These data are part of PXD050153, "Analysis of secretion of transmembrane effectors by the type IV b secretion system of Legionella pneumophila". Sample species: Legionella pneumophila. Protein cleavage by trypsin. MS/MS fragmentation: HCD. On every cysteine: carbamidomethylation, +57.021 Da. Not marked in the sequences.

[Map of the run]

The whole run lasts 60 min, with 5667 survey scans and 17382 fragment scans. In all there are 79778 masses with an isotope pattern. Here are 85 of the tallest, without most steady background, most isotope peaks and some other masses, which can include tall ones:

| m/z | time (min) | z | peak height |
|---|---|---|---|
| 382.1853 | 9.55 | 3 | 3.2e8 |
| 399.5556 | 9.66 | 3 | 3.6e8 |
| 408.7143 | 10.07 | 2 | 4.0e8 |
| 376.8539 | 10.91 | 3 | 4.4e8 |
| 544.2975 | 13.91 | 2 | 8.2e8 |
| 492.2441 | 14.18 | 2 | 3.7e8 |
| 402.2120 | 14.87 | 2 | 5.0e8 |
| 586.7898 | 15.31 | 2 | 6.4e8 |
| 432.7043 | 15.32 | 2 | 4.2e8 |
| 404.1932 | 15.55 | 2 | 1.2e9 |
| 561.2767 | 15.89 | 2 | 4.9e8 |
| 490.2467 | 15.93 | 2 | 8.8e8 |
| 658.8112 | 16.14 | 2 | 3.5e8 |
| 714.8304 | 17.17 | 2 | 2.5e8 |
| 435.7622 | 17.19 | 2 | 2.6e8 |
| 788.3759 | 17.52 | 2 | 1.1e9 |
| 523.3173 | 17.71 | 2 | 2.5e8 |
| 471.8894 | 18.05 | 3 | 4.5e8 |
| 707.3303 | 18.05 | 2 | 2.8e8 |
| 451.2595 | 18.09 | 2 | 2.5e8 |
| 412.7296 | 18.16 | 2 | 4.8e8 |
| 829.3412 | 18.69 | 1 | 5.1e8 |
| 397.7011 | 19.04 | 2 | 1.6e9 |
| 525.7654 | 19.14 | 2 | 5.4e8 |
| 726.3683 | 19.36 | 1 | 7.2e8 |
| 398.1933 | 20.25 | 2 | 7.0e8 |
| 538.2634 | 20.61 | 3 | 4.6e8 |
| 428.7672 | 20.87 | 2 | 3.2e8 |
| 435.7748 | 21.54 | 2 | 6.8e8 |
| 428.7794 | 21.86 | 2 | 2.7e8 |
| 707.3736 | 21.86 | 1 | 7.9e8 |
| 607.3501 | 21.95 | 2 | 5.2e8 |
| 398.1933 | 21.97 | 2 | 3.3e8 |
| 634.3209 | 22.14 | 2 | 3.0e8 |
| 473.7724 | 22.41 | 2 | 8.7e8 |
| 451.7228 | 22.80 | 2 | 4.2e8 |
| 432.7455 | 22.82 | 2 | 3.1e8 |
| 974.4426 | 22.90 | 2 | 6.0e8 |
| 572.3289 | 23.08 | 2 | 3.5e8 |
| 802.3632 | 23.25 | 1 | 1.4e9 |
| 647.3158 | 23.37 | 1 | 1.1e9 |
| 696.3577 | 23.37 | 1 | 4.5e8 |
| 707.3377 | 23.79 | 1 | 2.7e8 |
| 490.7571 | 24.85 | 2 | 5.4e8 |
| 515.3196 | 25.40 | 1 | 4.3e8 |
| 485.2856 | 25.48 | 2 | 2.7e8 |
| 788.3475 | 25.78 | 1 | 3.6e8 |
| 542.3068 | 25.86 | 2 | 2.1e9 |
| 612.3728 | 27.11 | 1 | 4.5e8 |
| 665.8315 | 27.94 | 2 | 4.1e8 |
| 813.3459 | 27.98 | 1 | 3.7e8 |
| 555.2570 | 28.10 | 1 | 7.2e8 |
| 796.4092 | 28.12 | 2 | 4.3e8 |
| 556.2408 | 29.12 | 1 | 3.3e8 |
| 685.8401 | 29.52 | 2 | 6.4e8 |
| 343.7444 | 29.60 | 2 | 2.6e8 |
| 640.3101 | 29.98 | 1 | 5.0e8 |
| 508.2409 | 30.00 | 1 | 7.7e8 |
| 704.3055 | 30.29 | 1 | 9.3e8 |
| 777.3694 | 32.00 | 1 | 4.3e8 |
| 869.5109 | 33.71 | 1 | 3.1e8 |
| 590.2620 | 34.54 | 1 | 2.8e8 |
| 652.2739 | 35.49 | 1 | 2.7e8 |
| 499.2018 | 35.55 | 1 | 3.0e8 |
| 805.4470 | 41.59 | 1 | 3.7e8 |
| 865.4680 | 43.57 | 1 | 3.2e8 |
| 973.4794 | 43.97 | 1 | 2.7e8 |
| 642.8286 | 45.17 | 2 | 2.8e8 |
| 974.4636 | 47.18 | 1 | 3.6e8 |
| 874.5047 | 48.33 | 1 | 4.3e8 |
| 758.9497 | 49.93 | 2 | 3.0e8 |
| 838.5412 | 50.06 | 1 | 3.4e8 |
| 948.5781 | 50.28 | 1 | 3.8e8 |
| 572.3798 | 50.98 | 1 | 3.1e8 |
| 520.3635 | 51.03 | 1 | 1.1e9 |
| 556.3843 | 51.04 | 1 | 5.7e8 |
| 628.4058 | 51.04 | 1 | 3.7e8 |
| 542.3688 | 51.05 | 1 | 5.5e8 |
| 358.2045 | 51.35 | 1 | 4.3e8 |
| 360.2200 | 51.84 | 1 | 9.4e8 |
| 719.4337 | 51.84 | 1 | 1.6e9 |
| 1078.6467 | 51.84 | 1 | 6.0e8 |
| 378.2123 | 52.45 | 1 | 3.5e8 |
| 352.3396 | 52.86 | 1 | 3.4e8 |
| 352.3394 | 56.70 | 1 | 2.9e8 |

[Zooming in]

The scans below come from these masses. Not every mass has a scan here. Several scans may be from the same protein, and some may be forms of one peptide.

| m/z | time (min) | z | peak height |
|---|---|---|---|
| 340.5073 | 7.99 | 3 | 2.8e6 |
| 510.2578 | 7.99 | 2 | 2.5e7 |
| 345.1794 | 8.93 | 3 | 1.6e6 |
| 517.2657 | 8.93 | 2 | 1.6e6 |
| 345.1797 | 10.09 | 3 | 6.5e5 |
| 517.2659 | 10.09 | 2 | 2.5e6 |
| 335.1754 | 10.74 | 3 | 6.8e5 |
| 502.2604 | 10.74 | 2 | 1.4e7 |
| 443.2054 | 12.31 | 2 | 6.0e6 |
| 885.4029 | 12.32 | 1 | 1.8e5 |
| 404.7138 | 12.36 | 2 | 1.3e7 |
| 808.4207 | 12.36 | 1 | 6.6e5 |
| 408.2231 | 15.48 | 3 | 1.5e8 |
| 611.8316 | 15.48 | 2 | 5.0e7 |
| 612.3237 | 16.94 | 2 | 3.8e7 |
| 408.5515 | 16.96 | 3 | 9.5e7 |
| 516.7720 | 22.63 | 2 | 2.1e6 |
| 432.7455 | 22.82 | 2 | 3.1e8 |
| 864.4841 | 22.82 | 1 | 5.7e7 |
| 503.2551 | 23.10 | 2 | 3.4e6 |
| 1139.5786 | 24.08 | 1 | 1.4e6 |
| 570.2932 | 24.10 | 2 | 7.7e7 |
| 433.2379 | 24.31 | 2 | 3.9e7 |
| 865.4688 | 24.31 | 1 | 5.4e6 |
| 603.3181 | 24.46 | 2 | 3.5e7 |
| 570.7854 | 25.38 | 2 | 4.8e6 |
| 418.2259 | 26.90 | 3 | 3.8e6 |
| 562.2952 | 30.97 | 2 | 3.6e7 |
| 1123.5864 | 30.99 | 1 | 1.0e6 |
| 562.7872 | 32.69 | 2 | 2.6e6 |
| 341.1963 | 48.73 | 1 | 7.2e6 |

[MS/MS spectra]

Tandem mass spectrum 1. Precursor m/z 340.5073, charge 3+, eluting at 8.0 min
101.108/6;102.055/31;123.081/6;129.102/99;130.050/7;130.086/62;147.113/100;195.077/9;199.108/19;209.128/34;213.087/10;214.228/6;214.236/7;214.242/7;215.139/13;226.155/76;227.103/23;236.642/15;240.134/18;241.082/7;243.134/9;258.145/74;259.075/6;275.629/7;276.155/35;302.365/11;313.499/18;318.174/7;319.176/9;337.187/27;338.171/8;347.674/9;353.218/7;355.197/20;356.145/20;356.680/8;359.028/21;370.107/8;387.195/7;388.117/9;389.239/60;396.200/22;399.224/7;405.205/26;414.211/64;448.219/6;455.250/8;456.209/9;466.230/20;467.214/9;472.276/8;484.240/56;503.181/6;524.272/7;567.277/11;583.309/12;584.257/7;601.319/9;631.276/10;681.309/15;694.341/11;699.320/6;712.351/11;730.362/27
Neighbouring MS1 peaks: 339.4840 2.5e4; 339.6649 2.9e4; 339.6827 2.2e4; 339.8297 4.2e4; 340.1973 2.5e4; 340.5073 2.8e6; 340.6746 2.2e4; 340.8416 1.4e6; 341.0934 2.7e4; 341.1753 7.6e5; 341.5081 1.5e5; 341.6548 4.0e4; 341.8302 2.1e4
Sequences that fit:
1) KPEEM[+15.9949]LEK (0.99)
Source protein: Phasin family protein (JBJ86_08120, A0AAN5PJ90)
Interpreted peaks:
y1 +K 147.11
y2 +E 276.16
y3 +L 389.24
b2 +KP 226.16
b3 +E 355.20
b4 +E 484.24
b5 +M[+15.9949] 631.28
y1-H2O 129.10
y1-NH3 130.09
y2-H2O 258.15
y4-CH4SO 472.28
y5-CH4SO 601.32
y6-CH4SO 730.36
b2-NH3 209.13
b3-H2O 337.19
b3-NH3 338.17
b4-H2O 466.23
b4-NH3 467.21
b5-CH4SO 567.28
a1 101.11
parent-CH4SO^3 319.18
int PE-CO 199.11
int LE-CO 215.14
int PE 227.10
int LE 243.13
int PEE 356.15
int PEEM[+15.9949] 503.18
Imm-E 102.06

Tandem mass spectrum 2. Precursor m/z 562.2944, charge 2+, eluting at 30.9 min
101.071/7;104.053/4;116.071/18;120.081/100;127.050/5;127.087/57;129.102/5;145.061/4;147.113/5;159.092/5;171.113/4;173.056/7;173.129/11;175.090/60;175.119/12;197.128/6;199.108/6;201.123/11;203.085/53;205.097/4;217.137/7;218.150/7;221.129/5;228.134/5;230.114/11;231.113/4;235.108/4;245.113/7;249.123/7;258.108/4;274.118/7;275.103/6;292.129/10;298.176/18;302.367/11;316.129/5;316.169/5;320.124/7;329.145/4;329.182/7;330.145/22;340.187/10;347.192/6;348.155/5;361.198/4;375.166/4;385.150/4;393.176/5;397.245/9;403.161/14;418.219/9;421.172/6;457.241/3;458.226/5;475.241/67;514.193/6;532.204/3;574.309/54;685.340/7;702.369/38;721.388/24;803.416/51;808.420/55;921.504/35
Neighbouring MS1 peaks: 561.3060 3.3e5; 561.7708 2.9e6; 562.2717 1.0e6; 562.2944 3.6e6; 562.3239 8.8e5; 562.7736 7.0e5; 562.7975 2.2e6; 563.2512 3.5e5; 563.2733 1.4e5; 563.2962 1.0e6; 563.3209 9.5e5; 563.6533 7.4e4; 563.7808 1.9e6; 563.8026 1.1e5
Sequences that fit:
1) AMLSFVQEAK (0.99)
Source protein: Phasin family protein (JBJ86_08120, A0AAN5PJ90)
Interpreted peaks:
y1 +K 147.11
y2 +A 218.15
y3 +E 347.19
y6 +FVQ 721.39
y6^2 361.20
y7 +S 808.42
y8 +L 921.50
b2 +AM 203.09
b3 +L 316.17
y1-H2O 129.10
y2-NH3 201.12
y3-H2O 329.18
y4-H2O 457.24
y4-NH3 458.23
a2 175.09
int VQ 228.13
int QE-CO 230.11
int SF 235.11
int QE 258.11
int QEA 329.15
Imm-Q 101.07
Imm-M 104.05
Imm-F 120.08

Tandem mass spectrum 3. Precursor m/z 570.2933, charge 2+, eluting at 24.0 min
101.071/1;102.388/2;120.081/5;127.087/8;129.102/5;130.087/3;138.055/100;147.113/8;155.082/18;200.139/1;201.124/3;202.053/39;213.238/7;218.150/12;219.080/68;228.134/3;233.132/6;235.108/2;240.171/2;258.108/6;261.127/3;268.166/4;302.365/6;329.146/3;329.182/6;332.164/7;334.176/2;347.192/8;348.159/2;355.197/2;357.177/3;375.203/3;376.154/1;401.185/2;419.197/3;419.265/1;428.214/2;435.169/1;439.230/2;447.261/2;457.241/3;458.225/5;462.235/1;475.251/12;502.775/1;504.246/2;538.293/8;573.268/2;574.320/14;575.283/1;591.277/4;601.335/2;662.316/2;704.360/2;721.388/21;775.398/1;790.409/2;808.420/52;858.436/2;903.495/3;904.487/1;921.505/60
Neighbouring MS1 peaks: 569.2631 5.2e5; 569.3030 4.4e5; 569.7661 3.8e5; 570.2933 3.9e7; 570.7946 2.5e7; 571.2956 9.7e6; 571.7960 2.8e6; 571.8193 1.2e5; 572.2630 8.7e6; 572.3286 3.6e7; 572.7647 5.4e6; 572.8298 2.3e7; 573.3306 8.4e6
Relative to scan 2, this peptide measures about 16.00 Da heavier. The peaks in common include scan 2's y1, y2, y3, y6, y7 and y8. Moved by the same mass: scan 2's b2 to 219.08, b3 to 332.16.
Sequences that fit:
1) AM[+15.9949]LSFVQEAK (0.99)
Source protein: Phasin family protein (JBJ86_08120, A0AAN5PJ90)
Interpreted peaks:
y1 +K 147.11
y2 +A 218.15
y3 +E 347.19
y4 +Q 475.25
y5 +V 574.32
y6 +F 721.39
y7 +S 808.42
y8 +L 921.51
b2 +AM[+15.9949] 219.08
b3 +L 332.16
b4 +S 419.20
y1-H2O 129.10
y1-NH3 130.09
y2-H2O 200.14
y2-NH3 201.12
y3-H2O 329.18
y4-H2O 457.24
y4-NH3 458.23
y6-NH3 704.36
y7-H2O 790.41
y8-H2O 903.50
b2-CH4SO 155.08
b3-CH4SO 268.17
b4-CH4SO 355.20
b4-H2O 401.19
b6-CH4SO 601.34
b8-CH4SO 858.44
parent-CH4SO^2 538.29
int VQ 228.13
int M[+15.9949]L-CO 233.13
int SF 235.11
int QE 258.11
int M[+15.9949]L 261.13
int QEA 329.15
int SFV 334.18
int M[+15.9949]LS 348.16
int VQE 357.18
int FVQ 375.20
int VQEA 428.21
int LSFV 447.26
int SFVQ 462.24
int FVQE 504.25
Imm-Q 101.07
Imm-F 120.08

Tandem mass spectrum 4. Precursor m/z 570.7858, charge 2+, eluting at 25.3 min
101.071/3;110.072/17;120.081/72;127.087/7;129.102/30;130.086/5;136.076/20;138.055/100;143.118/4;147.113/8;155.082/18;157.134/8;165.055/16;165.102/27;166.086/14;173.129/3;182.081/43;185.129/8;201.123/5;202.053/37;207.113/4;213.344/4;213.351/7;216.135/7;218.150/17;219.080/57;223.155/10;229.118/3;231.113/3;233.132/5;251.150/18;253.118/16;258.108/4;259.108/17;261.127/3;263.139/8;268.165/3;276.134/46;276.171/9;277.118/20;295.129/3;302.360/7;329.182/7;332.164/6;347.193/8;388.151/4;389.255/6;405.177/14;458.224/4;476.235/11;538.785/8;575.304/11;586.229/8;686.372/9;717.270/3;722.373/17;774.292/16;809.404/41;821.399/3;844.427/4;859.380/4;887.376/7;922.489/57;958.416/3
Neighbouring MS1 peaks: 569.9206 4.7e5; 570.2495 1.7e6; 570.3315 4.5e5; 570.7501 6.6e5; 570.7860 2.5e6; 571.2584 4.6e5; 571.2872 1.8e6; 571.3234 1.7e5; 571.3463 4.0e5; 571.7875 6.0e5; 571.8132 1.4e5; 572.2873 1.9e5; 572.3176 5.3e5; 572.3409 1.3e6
Compared with scan 3, the neutral mass is about 0.98 Da heavier. Shared peaks include scan 3's b2, b3, y1, y2 and y3. Moved by the same mass: scan 3's y4 to 476.24, y5 to 575.30, y6 to 722.37, y7 to 809.40, y8 to 922.49.
Sequences that fit:
1) AM[+15.9949]LSFVQ[+0.9840]EAK (0.99)
Source protein: Phasin family protein (JBJ86_08120, A0AAN5PJ90)
Interpreted peaks:
y1 +K 147.11
y2 +A 218.15
y3 +E 347.19
y4 +Q[+0.9840] 476.24
y5 +V 575.30
y6 +F 722.37
y7 +S 809.40
y8 +L 922.49
b2 +AM[+15.9949] 219.08
b3 +L 332.16
y1-H2O 129.10
y1-NH3 130.09
y2-NH3 201.12
y3-H2O 329.18
y4-H2O 458.22
b2-CH4SO 155.08
b3-CH4SO 268.17
parent-CH4SO^2 538.79
Imm-F 120.08

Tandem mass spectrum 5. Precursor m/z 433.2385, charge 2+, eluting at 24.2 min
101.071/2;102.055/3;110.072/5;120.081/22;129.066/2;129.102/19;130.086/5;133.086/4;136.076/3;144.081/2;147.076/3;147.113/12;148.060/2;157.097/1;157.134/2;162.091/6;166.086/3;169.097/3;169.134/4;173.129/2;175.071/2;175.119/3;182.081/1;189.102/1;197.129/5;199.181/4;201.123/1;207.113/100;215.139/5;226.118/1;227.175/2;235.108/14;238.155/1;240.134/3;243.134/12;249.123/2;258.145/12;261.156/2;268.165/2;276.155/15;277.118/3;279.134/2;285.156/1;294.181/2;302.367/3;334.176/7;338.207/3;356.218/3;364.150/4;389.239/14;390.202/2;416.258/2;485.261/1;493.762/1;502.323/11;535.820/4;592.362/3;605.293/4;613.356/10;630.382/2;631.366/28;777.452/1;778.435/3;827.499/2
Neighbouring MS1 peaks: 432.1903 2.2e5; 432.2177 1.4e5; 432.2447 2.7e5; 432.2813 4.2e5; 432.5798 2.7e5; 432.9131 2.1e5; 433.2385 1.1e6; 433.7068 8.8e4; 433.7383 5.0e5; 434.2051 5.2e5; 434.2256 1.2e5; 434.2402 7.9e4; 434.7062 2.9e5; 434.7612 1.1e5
Sequences that fit:
1) SFQ[+0.9840]IIEK (0.99)
Source protein: Phasin family protein (JBJ86_08120, A0AAN5PJ90)
Interpreted peaks:
y1 +K 147.11
y2 +E 276.16
y3 +I 389.24
y4 +I 502.32
y5 +Q[+0.9840] 631.37
y6 +F 778.44
b2 +SF 235.11
b3 +Q[+0.9840] 364.15
y1-H2O 129.10
y1-NH3 130.09
y2-H2O 258.15
y5-H2O 613.36
a2 207.11
int II-CO 199.18
int Q[+0.9840]I-CO 215.14
int II 227.18
int Q[+0.9840]I 243.13
int FQ[+0.9840]-CO 249.12
int FQ[+0.9840] 277.12
int Q[+0.9840]II 356.22
int FQ[+0.9840]I 390.20
int Q[+0.9840]IIE 485.26
Imm-E 102.06
Imm-F 120.08

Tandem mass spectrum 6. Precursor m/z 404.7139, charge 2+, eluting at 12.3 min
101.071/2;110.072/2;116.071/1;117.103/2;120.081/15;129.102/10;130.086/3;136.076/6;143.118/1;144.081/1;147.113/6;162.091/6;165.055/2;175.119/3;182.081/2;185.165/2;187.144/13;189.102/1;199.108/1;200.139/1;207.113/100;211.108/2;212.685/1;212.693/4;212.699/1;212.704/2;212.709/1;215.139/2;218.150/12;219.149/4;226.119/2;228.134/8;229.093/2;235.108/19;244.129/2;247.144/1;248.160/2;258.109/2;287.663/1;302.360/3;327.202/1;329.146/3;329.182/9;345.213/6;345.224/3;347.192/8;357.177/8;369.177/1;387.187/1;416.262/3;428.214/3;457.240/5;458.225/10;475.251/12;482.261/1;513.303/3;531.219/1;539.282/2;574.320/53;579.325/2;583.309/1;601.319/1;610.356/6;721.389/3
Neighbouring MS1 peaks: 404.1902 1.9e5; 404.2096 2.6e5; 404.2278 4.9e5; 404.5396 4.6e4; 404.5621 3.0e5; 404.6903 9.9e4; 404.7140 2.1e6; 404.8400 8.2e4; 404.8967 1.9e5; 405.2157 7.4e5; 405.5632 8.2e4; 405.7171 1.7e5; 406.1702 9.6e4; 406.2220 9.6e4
Relative to scan 2, the neutral mass is about 315.16 Da lighter. Recurring here: scan 2's y1, y2, y3 and y6.
Sequences that fit:
1) SFVQEAK (0.99)
Source protein: Phasin family protein (JBJ86_08120, A0AAN5PJ90)
Interpreted peaks:
y1 +K 147.11
y2 +A 218.15
y3 +E 347.19
y4 +Q 475.25
y5 +V 574.32
y5^2 287.66
y6 +F 721.39
b2 +SF 235.11
y1-H2O 129.10
y1-NH3 130.09
y2-H2O 200.14
y3-H2O 329.18
y4-H2O 457.24
y4-NH3 458.23
a2 207.11
int FV-CO 219.15
int VQ 228.13
int FV 247.14
int QE 258.11
int QEA 329.15
int VQE 357.18
int VQEA 428.21
Imm-Q 101.07
Imm-F 120.08

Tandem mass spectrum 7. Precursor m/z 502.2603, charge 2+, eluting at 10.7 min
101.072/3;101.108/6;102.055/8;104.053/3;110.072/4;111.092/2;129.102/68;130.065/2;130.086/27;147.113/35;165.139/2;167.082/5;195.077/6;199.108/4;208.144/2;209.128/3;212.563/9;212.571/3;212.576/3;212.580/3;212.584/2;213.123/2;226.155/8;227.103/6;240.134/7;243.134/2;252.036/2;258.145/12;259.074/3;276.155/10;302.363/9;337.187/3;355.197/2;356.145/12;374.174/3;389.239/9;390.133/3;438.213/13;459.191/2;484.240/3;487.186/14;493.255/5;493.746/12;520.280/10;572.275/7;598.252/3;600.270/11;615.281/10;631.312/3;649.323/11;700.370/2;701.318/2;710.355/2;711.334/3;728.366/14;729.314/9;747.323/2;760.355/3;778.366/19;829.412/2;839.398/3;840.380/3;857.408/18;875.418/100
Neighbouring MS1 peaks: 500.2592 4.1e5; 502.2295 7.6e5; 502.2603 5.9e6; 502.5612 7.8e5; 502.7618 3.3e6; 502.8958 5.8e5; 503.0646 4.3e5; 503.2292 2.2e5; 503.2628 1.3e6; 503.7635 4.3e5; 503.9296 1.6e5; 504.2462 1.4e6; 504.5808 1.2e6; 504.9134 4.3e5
Compared with scan 1, the neutral mass is about 15.99 Da lighter. Shared peaks include that scan's b2, b3, b4, y1, y2 and y3. Shifted by that mass: scan 1's b5 to 615.28.
Sequences that fit:
1) KPEEMLEK (0.99)
Source protein: Phasin family protein (JBJ86_08120, A0AAN5PJ90)
Interpreted peaks:
y1 +K 147.11
y2 +E 276.16
y3 +L 389.24
y4 +M 520.28
y5 +E 649.32
y6 +E 778.37
y7 +P 875.42
y7^2 438.21
b2 +KP 226.16
b3 +E 355.20
b4 +E 484.24
b5 +M 615.28
b6 +L 728.37
b7 +E 857.41
y1-H2O 129.10
y1-NH3 130.09
y2-H2O 258.15
y5-H2O 631.31
y6-H2O 760.36
b2-H2O 208.14
b2-NH3 209.13
b3-H2O 337.19
b5-NH3 598.25
b6-H2O 710.36
b6-NH3 711.33
b7-H2O 839.40
b7-NH3 840.38
a1 101.11
a6 700.37
a7 829.41
parent-H2O^2 493.26
parent-NH3^2 493.75
int PE-CO 199.11
int PE 227.10
int LE 243.13
int PEE 356.15
int EML 374.17
int EEM 390.13
int PEEM 487.19
int PEEML 600.27
int PEEMLE 729.31
Imm-E 102.06
Imm-M 104.05

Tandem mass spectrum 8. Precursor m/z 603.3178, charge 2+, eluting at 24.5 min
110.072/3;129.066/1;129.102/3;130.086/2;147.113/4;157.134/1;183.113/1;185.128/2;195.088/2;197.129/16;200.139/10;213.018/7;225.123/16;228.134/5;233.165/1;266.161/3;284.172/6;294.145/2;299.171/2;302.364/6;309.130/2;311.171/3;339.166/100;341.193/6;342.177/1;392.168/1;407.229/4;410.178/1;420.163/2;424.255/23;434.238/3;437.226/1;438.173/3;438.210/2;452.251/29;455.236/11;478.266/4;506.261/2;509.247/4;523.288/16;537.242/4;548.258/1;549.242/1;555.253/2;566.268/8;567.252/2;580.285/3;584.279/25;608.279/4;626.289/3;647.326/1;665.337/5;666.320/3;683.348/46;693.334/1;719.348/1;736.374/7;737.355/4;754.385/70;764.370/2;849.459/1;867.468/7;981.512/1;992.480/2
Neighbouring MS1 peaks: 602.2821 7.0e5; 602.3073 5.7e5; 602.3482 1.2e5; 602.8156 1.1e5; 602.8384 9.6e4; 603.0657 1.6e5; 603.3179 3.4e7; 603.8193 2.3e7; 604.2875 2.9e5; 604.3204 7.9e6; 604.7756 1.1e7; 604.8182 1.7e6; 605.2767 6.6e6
Sequences that fit:
1) [-17.0265]-QINLAVENGHK (0.99)
Source protein: Phasin family protein (JBJ86_08120, A0AAN5PJ90)
Interpreted peaks:
y1 +K 147.11
y2 +H 284.17
y3 +G 341.19
y4 +N 455.24
y5 +E 584.28
y6 +V 683.35
y6^2 342.18
y7 +A 754.39
y8 +L 867.47
y8^2 434.24
y9 +N 981.51
b2 +[-17.0265]-QI 225.12
b3 +N 339.17
b4 +L 452.25
b5 +A 523.29
y1-H2O 129.10
y1-NH3 130.09
y2-H2O 266.16
y4-H2O 437.23
y4-NH3 438.21
y5-H2O 566.27
y5-NH3 567.25
y6-H2O 665.34
y6-NH3 666.32
y7-H2O 736.37
y7-NH3 737.36
y8-H2O 849.46
b5-NH3 506.26
a2 197.13
a3 311.17
a4 424.26
int LA-CO 157.13
int LA 185.13
int GH 195.09
int IN-CO 200.14
int IN 228.13
int NLA 299.17
int NGH 309.13
int ENGH 438.17
Imm-H 110.07

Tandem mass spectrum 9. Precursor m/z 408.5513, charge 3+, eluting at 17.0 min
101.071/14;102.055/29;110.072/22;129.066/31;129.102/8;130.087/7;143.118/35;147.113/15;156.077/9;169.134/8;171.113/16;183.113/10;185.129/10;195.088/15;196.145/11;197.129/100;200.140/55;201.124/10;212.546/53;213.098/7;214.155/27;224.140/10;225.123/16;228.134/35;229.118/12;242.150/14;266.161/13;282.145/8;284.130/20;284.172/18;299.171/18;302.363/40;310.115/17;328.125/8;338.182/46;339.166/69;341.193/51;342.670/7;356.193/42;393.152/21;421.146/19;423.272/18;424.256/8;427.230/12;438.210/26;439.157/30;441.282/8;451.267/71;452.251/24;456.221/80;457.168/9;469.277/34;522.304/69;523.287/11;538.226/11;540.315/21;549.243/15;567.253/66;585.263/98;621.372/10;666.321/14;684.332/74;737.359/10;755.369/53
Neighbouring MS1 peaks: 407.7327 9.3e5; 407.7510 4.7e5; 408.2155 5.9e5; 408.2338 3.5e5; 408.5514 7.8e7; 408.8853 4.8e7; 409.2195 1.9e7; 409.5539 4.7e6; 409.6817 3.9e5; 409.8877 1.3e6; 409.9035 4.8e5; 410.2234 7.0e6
Against scan 8, the neutral mass is about 18.01 Da heavier. Shared peaks include that scan's y1, y2 and y3.
Sequences that fit:
1) QINLAVEN[+0.9840]GHK (0.99)
Source protein: Phasin family protein (JBJ86_08120, A0AAN5PJ90)
Interpreted peaks:
y1 +K 147.11
y2 +H 284.17
y3 +G 341.19
y4 +N[+0.9840] 456.22
y5 +E 585.26
y6 +V 684.33
y6^2 342.67
y7 +A 755.37
b2 +QI 242.15
b3 +N 356.19
b4 +L 469.28
b5 +A 540.32
y1-H2O 129.10
y1-NH3 130.09
y2-H2O 266.16
y4-H2O 438.21
y5-H2O 567.25
y5-H2O^2 284.13
y6-H2O 666.32
y7-H2O 737.36
b2-H2O 224.14
b2-NH3 225.12
b3-H2O 338.18
b3-NH3 339.17
b4-H2O 451.27
b4-NH3 452.25
b5-H2O 522.30
b5-NH3 523.29
b6-H2O 621.37
a1 101.07
a2 214.16
a4 441.28
int AV-CO 143.12
int AV 171.11
int LA 185.13
int GH 195.09
int IN-CO 200.14
int VE-CO 201.12
int IN 228.13
int VE 229.12
int NLA 299.17
int N[+0.9840]GH 310.12
int EN[+0.9840]GH 439.16
Imm-E 102.06
Imm-H 110.07

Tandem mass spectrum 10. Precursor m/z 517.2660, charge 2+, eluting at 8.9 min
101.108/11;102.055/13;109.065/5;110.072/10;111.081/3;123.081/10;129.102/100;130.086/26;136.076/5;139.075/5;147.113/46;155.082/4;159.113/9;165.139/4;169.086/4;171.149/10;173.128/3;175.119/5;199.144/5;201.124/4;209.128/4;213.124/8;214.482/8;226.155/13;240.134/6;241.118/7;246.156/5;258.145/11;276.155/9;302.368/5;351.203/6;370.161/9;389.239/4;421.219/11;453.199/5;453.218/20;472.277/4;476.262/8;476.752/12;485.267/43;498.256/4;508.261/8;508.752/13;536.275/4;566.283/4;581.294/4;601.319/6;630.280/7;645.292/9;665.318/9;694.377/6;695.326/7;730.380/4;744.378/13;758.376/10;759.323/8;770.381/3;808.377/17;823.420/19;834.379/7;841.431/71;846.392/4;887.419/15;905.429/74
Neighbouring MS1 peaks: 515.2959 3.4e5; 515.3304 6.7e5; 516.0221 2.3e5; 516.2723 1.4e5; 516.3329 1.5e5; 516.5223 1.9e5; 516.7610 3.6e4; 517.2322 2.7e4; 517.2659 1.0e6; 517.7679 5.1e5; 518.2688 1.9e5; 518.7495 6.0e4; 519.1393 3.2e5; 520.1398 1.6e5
Relative to scan 1, the neutral mass is about 14.02 Da heavier. Shared peaks include scan 1's b2, y1, y2 and y3. Moved by the same mass: that scan's b4 to 498.26, b5 to 645.29.
Sequences that fit:
1) KPE[+14.0157]EM[+15.9949]LEK (0.90)
Source protein: Phasin family protein (JBJ86_08120, A0AAN5PJ90)
Interpreted peaks:
y1 +K 147.11
y2 +E 276.16
y3 +L 389.24
y4 +M[+15.9949] 536.28
y5 +E 665.32
y6 +E[+14.0157] 808.38
y7 +P 905.43
y7^2 453.22
b2 +KP 226.16
b4 +E[+14.0157]E 498.26
b5 +M[+15.9949] 645.29
b6 +L 758.38
b7 +E 887.42
y1-H2O 129.10
y1-NH3 130.09
y2-H2O 258.15
y4-CH4SO 472.28
y5-CH4SO 601.32
y6-CH4SO 744.38
y7-CH4SO 841.43
y7-CH4SO^2 421.22
b2-NH3 209.13
b3-H2O 351.20
b4-NH3^2 241.12
b5-CH4SO 581.29
b6-CH4SO 694.38
b7-CH4SO 823.42
a1 101.11
a6 730.38
parent-CH4SO^2 485.27
parent-H2O^2 508.26
parent-NH3^2 508.75
int PE[+14.0157]E 370.16
int PE[+14.0157]EM[+15.9949]L 630.28
int PE[+14.0157]EM[+15.9949]LE 759.32
Imm-E 102.06

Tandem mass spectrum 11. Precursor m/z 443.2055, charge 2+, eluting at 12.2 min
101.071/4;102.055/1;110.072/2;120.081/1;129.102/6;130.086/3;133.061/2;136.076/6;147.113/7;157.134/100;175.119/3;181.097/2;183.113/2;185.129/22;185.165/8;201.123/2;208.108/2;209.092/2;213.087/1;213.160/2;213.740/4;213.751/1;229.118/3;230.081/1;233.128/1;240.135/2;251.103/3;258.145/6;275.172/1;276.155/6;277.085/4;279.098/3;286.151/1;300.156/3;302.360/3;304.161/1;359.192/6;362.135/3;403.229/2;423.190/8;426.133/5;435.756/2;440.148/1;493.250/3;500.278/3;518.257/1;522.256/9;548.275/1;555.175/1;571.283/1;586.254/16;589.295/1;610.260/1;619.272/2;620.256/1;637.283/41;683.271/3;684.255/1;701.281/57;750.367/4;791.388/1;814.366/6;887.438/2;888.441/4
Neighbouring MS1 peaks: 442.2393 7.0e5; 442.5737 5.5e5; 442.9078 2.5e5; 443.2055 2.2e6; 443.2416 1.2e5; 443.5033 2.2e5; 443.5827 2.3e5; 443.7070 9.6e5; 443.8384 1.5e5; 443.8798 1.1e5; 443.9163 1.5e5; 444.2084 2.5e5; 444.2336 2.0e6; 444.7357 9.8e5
Sequences that fit:
1) ALDYM[+15.9949]Q[+0.9840]K (0.99)
Source protein: Phasin family protein (JBJ86_08120, A0AAN5PJ90)
Interpreted peaks:
y1 +K 147.11
y2 +Q[+0.9840] 276.16
y3 +M[+15.9949] 423.19
y4 +Y 586.25
y5 +D 701.28
y6 +L 814.37
b2 +AL 185.13
b3 +D 300.16
b5 +YM[+15.9949] 610.26
y1-H2O 129.10
y1-NH3 130.09
y2-H2O 258.15
y3-CH4SO 359.19
y4-CH4SO 522.26
y5-CH4SO 637.28
y5-H2O 683.27
y5-NH3 684.26
y6-CH4SO 750.37
a2 157.13
int LD-CO 201.12
int LD 229.12
int DY-CO 251.10
int M[+15.9949]Q[+0.9840] 277.09
int DY 279.10
int DYM[+15.9949] 426.13
int YM[+15.9949]Q[+0.9840] 440.15
int DYM[+15.9949]Q[+0.9840] 555.18
Imm-Y 136.08

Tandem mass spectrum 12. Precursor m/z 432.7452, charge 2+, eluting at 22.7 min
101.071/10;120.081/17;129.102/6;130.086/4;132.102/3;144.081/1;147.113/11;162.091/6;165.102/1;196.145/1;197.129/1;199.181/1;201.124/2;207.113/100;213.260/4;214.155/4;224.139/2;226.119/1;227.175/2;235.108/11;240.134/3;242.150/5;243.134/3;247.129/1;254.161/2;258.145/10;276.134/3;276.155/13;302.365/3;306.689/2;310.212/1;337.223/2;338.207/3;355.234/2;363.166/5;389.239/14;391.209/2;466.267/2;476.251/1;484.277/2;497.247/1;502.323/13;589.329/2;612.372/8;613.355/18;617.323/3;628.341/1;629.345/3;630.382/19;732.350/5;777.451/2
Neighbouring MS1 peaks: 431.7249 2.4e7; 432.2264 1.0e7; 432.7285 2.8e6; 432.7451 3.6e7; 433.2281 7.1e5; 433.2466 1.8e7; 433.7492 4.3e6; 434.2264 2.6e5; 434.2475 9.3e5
Against scan 5, the neutral mass is about 0.99 Da lighter. Shared peaks include scan 5's b2, y1, y2, y3 and y4. Moved by the same mass: scan 5's b3 to 363.17, y5 to 630.38, y6 to 777.45.
Sequences that fit:
1) SFQIIEK (0.99)
Source protein: Phasin family protein (JBJ86_08120, A0AAN5PJ90)
Interpreted peaks:
y1 +K 147.11
y2 +E 276.16
y3 +I 389.24
y4 +I 502.32
y5 +Q 630.38
y6 +F 777.45
b2 +SF 235.11
b3 +Q 363.17
b4 +I 476.25
b5 +I 589.33
y1-H2O 129.10
y1-NH3 130.09
y2-H2O 258.15
y5-H2O 612.37
y5-NH3 613.36
y5-H2O^2 306.69
a2 207.11
int II-CO 199.18
int QI-CO 214.16
int II 227.18
int QI 242.15
int IE 243.13
int FQ 276.13
int QII 355.23
int QIIE 484.28
Imm-Q 101.07
Imm-F 120.08

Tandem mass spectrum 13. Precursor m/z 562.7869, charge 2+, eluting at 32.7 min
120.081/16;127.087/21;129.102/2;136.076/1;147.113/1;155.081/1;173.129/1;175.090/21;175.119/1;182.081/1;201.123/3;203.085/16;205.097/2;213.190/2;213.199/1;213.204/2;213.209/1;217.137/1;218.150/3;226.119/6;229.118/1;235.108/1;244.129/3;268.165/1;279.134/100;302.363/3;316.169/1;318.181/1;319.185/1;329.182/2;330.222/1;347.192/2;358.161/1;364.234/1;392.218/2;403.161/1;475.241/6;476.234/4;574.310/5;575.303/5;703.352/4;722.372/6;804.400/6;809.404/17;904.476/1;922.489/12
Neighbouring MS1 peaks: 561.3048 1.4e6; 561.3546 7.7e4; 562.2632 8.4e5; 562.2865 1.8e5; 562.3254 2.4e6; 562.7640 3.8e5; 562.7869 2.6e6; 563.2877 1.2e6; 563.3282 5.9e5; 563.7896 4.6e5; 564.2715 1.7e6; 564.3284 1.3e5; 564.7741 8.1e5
Compared with scan 2, the neutral mass is about 0.98 Da heavier. Recurring here: scan 2's b2, b3, y1, y2 and y3. Moved by the same mass: scan 2's y6 to 722.37, y7 to 809.40, y8 to 922.49.
Sequences that fit:
1) AMLSFVQ[+0.9840]EAK (0.99)
Source protein: Phasin family protein (JBJ86_08120, A0AAN5PJ90)
Interpreted peaks:
y1 +K 147.11
y2 +A 218.15
y3 +E 347.19
y4 +Q[+0.9840] 476.23
y5 +V 575.30
y6 +F 722.37
y7 +S 809.40
y8 +L 922.49
b2 +AM 203.09
b3 +L 316.17
y1-H2O 129.10
y2-NH3 201.12
y3-H2O 329.18
y8-H2O 904.48
a2 175.09
int VQ[+0.9840]E 358.16
Imm-F 120.08

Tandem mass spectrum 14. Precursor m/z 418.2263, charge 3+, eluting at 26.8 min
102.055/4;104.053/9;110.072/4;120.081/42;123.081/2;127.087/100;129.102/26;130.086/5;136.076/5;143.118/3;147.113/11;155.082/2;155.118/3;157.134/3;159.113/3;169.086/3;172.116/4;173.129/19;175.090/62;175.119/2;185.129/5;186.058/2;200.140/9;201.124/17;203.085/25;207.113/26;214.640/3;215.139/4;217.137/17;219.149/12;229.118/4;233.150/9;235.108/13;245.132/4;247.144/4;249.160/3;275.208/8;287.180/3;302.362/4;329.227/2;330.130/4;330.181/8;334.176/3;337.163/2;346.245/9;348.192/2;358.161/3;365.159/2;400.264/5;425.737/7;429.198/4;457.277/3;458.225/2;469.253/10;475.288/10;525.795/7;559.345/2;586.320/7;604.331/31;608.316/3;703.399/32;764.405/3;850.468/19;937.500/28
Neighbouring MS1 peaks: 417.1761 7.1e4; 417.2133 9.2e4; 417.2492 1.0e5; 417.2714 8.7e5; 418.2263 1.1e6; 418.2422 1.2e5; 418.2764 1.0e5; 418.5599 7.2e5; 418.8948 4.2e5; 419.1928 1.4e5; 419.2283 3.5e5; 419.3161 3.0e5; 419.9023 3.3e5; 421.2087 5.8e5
Against scan 13, this peptide measures about 128.10 Da heavier. Recurring here: that scan's b2 and y1. Shifted by that mass: that scan's y2 to 346.25 (y3 here), y3 to 475.29 (y4 here), y4 to 604.33 (y5 here), y5 to 703.40 (y6 here), y6 to 850.47 (y7 here).
Sequences that fit:
1) AMLSFVQ[+0.9840]EAKK (0.99)
Source protein: Phasin family protein (JBJ86_08120, A0AAN5PJ90)
Interpreted peaks:
y1 +K 147.11
y2 +K 275.21
y3 +A 346.25
y4 +E 475.29
y5 +Q[+0.9840] 604.33
y6 +V 703.40
y7 +F 850.47
y7^2 425.74
y8 +S 937.50
y8^2 469.25
y9^2 +L 525.80
b2 +AM 203.09
y1-H2O 129.10
y1-NH3 130.09
y4-H2O 457.28
y5-H2O 586.32
a2 175.09
int LS-CO 173.13
int AK 200.14
int LS 201.12
int SF-CO 207.11
int ML-CO 217.14
int FV-CO 219.15
int VQ[+0.9840] 229.12
int SF 235.11
int ML 245.13
int FV 247.14
int Q[+0.9840]EA 330.13
int LSF-H2O 330.18
int SFV 334.18
int LSF 348.19
int VQ[+0.9840]E 358.16
int VQ[+0.9840]EA 429.20
int Q[+0.9840]EAK 458.23
Imm-E 102.06
Imm-M 104.05
Imm-F 120.08

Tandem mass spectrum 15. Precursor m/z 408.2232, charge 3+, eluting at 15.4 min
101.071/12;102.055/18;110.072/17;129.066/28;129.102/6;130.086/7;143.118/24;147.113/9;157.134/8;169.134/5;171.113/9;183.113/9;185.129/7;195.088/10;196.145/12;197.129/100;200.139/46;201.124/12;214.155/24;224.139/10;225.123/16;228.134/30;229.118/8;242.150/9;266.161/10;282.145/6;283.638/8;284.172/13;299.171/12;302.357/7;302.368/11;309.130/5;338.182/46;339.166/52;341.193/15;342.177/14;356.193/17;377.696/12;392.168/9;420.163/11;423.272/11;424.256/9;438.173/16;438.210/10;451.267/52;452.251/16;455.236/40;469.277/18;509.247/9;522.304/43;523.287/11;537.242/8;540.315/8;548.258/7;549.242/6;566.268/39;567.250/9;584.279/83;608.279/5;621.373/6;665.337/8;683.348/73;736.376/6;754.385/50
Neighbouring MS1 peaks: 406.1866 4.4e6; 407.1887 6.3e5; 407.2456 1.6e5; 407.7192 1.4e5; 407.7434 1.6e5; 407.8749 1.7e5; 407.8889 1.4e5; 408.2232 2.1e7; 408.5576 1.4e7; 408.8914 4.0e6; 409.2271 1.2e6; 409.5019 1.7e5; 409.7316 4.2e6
Compared with scan 9, the neutral mass is about 0.98 Da lighter. Shared peaks include scan 9's b2, b3, b4, b5, y1, y2 and y3. Shifted by that mass, divided by the ion's charge: that scan's y4 to 455.24, y5 to 584.28, y6 to 683.35, y6^2 to 342.18, y7 to 754.39.
Sequences that fit:
1) QINLAVENGHK (0.99)
Source protein: Phasin family protein (JBJ86_08120, A0AAN5PJ90)
Interpreted peaks:
y1 +K 147.11
y2 +H 284.17
y3 +G 341.19
y4 +N 455.24
y5 +E 584.28
y6 +V 683.35
y6^2 342.18
y7 +A 754.39
y7^2 377.70
b2 +QI 242.15
b3 +N 356.19
b4 +L 469.28
b5 +A 540.32
y1-H2O 129.10
y1-NH3 130.09
y2-H2O 266.16
y4-NH3 438.21
y5-H2O 566.27
y5-NH3 567.25
y5-H2O^2 283.64
y6-H2O 665.34
y7-H2O 736.38
b2-H2O 224.14
b2-NH3 225.12
b3-H2O 338.18
b3-NH3 339.17
b4-H2O 451.27
b4-NH3 452.25
b5-H2O 522.30
b5-NH3 523.29
b6-H2O 621.37
a1 101.07
a2 214.16
int AV-CO 143.12
int LA-CO 157.13
int AV 171.11
int LA 185.13
int GH 195.09
int IN-CO 200.14
int VE-CO 201.12
int IN 228.13
int VE 229.12
int NLA 299.17
int NGH 309.13
int ENGH 438.17
Imm-E 102.06
Imm-H 110.07

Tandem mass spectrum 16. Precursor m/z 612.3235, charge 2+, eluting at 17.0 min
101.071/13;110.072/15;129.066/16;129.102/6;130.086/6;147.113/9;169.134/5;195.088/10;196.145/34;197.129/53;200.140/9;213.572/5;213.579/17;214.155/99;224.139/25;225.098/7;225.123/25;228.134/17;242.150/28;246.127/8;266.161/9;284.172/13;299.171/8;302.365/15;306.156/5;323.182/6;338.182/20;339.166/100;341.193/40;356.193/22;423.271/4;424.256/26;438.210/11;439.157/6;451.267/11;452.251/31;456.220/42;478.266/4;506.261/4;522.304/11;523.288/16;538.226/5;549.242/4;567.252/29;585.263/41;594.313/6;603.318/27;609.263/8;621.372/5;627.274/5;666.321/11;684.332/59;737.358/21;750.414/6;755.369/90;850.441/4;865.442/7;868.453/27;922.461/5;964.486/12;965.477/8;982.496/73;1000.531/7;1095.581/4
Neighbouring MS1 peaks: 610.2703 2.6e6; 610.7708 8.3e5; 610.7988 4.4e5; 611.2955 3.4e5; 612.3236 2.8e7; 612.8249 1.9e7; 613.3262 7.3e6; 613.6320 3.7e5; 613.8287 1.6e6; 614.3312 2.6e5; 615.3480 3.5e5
Same neutral mass as scan 9, in a different charge state and at about the same time. Recurring here: that scan's b3, y1, y2, y3, y4, y5, y6 and y7.
Sequences that fit:
1) QINLAVEN[+0.9840]GHK (0.99)
Source protein: Phasin family protein (JBJ86_08120, A0AAN5PJ90)
Interpreted peaks:
y1 +K 147.11
y2 +H 284.17
y3 +G 341.19
y4 +N[+0.9840] 456.22
y5 +E 585.26
y6 +V 684.33
y7 +A 755.37
y8 +L 868.45
y9 +N 982.50
y10 +I 1095.58
b2 +QI 242.15
b3 +N 356.19
y1-H2O 129.10
y1-NH3 130.09
y2-H2O 266.16
y3-H2O 323.18
y4-H2O 438.21
y5-H2O 567.25
y6-H2O 666.32
y7-H2O 737.36
y8-H2O 850.44
y9-H2O 964.49
y9-NH3 965.48
b2-H2O 224.14
b2-NH3 225.12
b3-H2O 338.18
b3-NH3 339.17
b4-H2O 451.27
b4-NH3 452.25
b5-H2O 522.30
b5-NH3 523.29
b6-H2O 621.37
b7-H2O 750.41
b8-H2O 865.44
b9-H2O 922.46
a1 101.07
a2 214.16
parent-H2O^2 603.32
int GH 195.09
int IN-CO 200.14
int IN 228.13
int NLA 299.17
int EN[+0.9840]GH 439.16
Imm-H 110.07

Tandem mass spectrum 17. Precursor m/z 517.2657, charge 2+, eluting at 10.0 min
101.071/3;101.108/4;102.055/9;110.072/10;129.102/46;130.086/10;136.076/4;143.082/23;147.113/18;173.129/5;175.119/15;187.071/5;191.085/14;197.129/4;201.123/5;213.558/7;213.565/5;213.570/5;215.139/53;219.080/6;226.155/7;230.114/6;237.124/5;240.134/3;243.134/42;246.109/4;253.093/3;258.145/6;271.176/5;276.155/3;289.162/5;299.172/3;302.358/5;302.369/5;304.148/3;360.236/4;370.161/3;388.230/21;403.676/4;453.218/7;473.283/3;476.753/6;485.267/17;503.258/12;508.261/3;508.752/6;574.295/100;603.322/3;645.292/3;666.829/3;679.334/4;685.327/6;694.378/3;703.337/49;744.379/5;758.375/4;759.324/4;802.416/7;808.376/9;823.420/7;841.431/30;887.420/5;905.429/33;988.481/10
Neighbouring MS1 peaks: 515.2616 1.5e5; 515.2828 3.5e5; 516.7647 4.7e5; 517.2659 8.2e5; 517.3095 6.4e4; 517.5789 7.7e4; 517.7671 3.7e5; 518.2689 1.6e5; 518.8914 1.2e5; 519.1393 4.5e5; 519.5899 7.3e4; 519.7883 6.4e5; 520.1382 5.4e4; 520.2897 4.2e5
The same precursor as scan 10. A modification may sit on another residue here, which would move the fragments between the two sites. Shared peaks include scan 10's b5, b6, b7, y1, y2, y6, y7 and y7^2.
Sequences that fit:
1) KPEE[+14.0157]M[+15.9949]LEK (0.85)
2) KPE[+14.0157]EM[+15.9949]LEK (0.05)
Source protein: Phasin family protein (JBJ86_08120, A0AAN5PJ90)
Interpreted peaks, taking the likeliest candidate:
y1 +K 147.11
y2 +E 276.16
y5 +E[+14.0157]M[+15.9949]L 679.33
y6 +E 808.38
y7 +P 905.43
y7^2 453.22
b2 +KP 226.16
b5 +EE[+14.0157]M[+15.9949] 645.29
b6 +L 758.38
b7 +E 887.42
y1-H2O 129.10
y1-NH3 130.09
y2-H2O 258.15
y6-CH4SO 744.38
y7-CH4SO 841.43
b6-CH4SO 694.38
b7-CH4SO 823.42
a1 101.11
parent-CH4SO^2 485.27
parent-H2O^2 508.26
parent-NH3^2 508.75
Imm-E 102.06

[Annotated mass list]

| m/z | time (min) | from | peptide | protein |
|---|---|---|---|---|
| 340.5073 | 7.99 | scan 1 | KPEEM[+15.9949]LEK | Phasin family protein (A0AAN5PJ90) |
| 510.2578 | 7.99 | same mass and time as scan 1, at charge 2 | KPEEM[+15.9949]LEK | Phasin family protein (A0AAN5PJ90) |
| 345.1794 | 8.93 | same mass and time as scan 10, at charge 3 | KPE[+14.0157]EM[+15.9949]LEK | Phasin family protein (A0AAN5PJ90) |
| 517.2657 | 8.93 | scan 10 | KPE[+14.0157]EM[+15.9949]LEK | Phasin family protein (A0AAN5PJ90) |
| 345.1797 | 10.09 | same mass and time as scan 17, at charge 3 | KPEE[+14.0157]M[+15.9949]LEK (site uncertain) | Phasin family protein (A0AAN5PJ90) |
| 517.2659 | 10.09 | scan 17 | KPEE[+14.0157]M[+15.9949]LEK (site uncertain) | Phasin family protein (A0AAN5PJ90) |
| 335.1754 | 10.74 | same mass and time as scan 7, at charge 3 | KPEEMLEK | Phasin family protein (A0AAN5PJ90) |
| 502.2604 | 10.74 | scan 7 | KPEEMLEK | Phasin family protein (A0AAN5PJ90) |
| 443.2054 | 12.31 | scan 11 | ALDYM[+15.9949]Q[+0.9840]K | Phasin family protein (A0AAN5PJ90) |
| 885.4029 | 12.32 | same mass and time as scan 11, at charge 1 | ALDYM[+15.9949]Q[+0.9840]K | Phasin family protein (A0AAN5PJ90) |
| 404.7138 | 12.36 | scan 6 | SFVQEAK | Phasin family protein (A0AAN5PJ90) |
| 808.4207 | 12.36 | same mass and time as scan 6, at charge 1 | SFVQEAK | Phasin family protein (A0AAN5PJ90) |
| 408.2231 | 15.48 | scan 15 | QINLAVENGHK | Phasin family protein (A0AAN5PJ90) |
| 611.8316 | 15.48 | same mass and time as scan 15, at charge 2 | QINLAVENGHK | Phasin family protein (A0AAN5PJ90) |
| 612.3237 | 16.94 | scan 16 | QINLAVEN[+0.9840]GHK | Phasin family protein (A0AAN5PJ90) |
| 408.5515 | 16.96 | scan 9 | QINLAVEN[+0.9840]GHK | Phasin family protein (A0AAN5PJ90) |
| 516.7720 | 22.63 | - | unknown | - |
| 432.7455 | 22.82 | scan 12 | SFQIIEK | Phasin family protein (A0AAN5PJ90) |
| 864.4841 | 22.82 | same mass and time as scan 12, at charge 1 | SFQIIEK | Phasin family protein (A0AAN5PJ90) |
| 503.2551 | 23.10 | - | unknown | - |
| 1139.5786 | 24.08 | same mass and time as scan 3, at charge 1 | AM[+15.9949]LSFVQEAK | Phasin family protein (A0AAN5PJ90) |
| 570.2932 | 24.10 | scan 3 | AM[+15.9949]LSFVQEAK | Phasin family protein (A0AAN5PJ90) |
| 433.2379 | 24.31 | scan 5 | SFQ[+0.9840]IIEK | Phasin family protein (A0AAN5PJ90) |
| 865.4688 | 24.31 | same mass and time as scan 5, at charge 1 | SFQ[+0.9840]IIEK | Phasin family protein (A0AAN5PJ90) |
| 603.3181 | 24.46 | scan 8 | [-17.0265]-QINLAVENGHK | Phasin family protein (A0AAN5PJ90) |
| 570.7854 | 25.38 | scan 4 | AM[+15.9949]LSFVQ[+0.9840]EAK | Phasin family protein (A0AAN5PJ90) |
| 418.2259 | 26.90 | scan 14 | AMLSFVQ[+0.9840]EAKK | Phasin family protein (A0AAN5PJ90) |
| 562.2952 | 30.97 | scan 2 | AMLSFVQEAK | Phasin family protein (A0AAN5PJ90) |
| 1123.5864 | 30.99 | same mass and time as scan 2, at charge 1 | AMLSFVQEAK | Phasin family protein (A0AAN5PJ90) |
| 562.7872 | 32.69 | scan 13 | AMLSFVQ[+0.9840]EAK | Phasin family protein (A0AAN5PJ90) |
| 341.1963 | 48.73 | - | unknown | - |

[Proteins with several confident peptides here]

- Scans 1, 2, 3, 4, 5, 6, 7, 8, 9, 10, 11, 12, 13, 14, 15, 16 and 17: 7 peptides of Phasin family protein (JBJ86_08120, A0AAN5PJ90). These scans cover residues 68-111 of its 118 residues.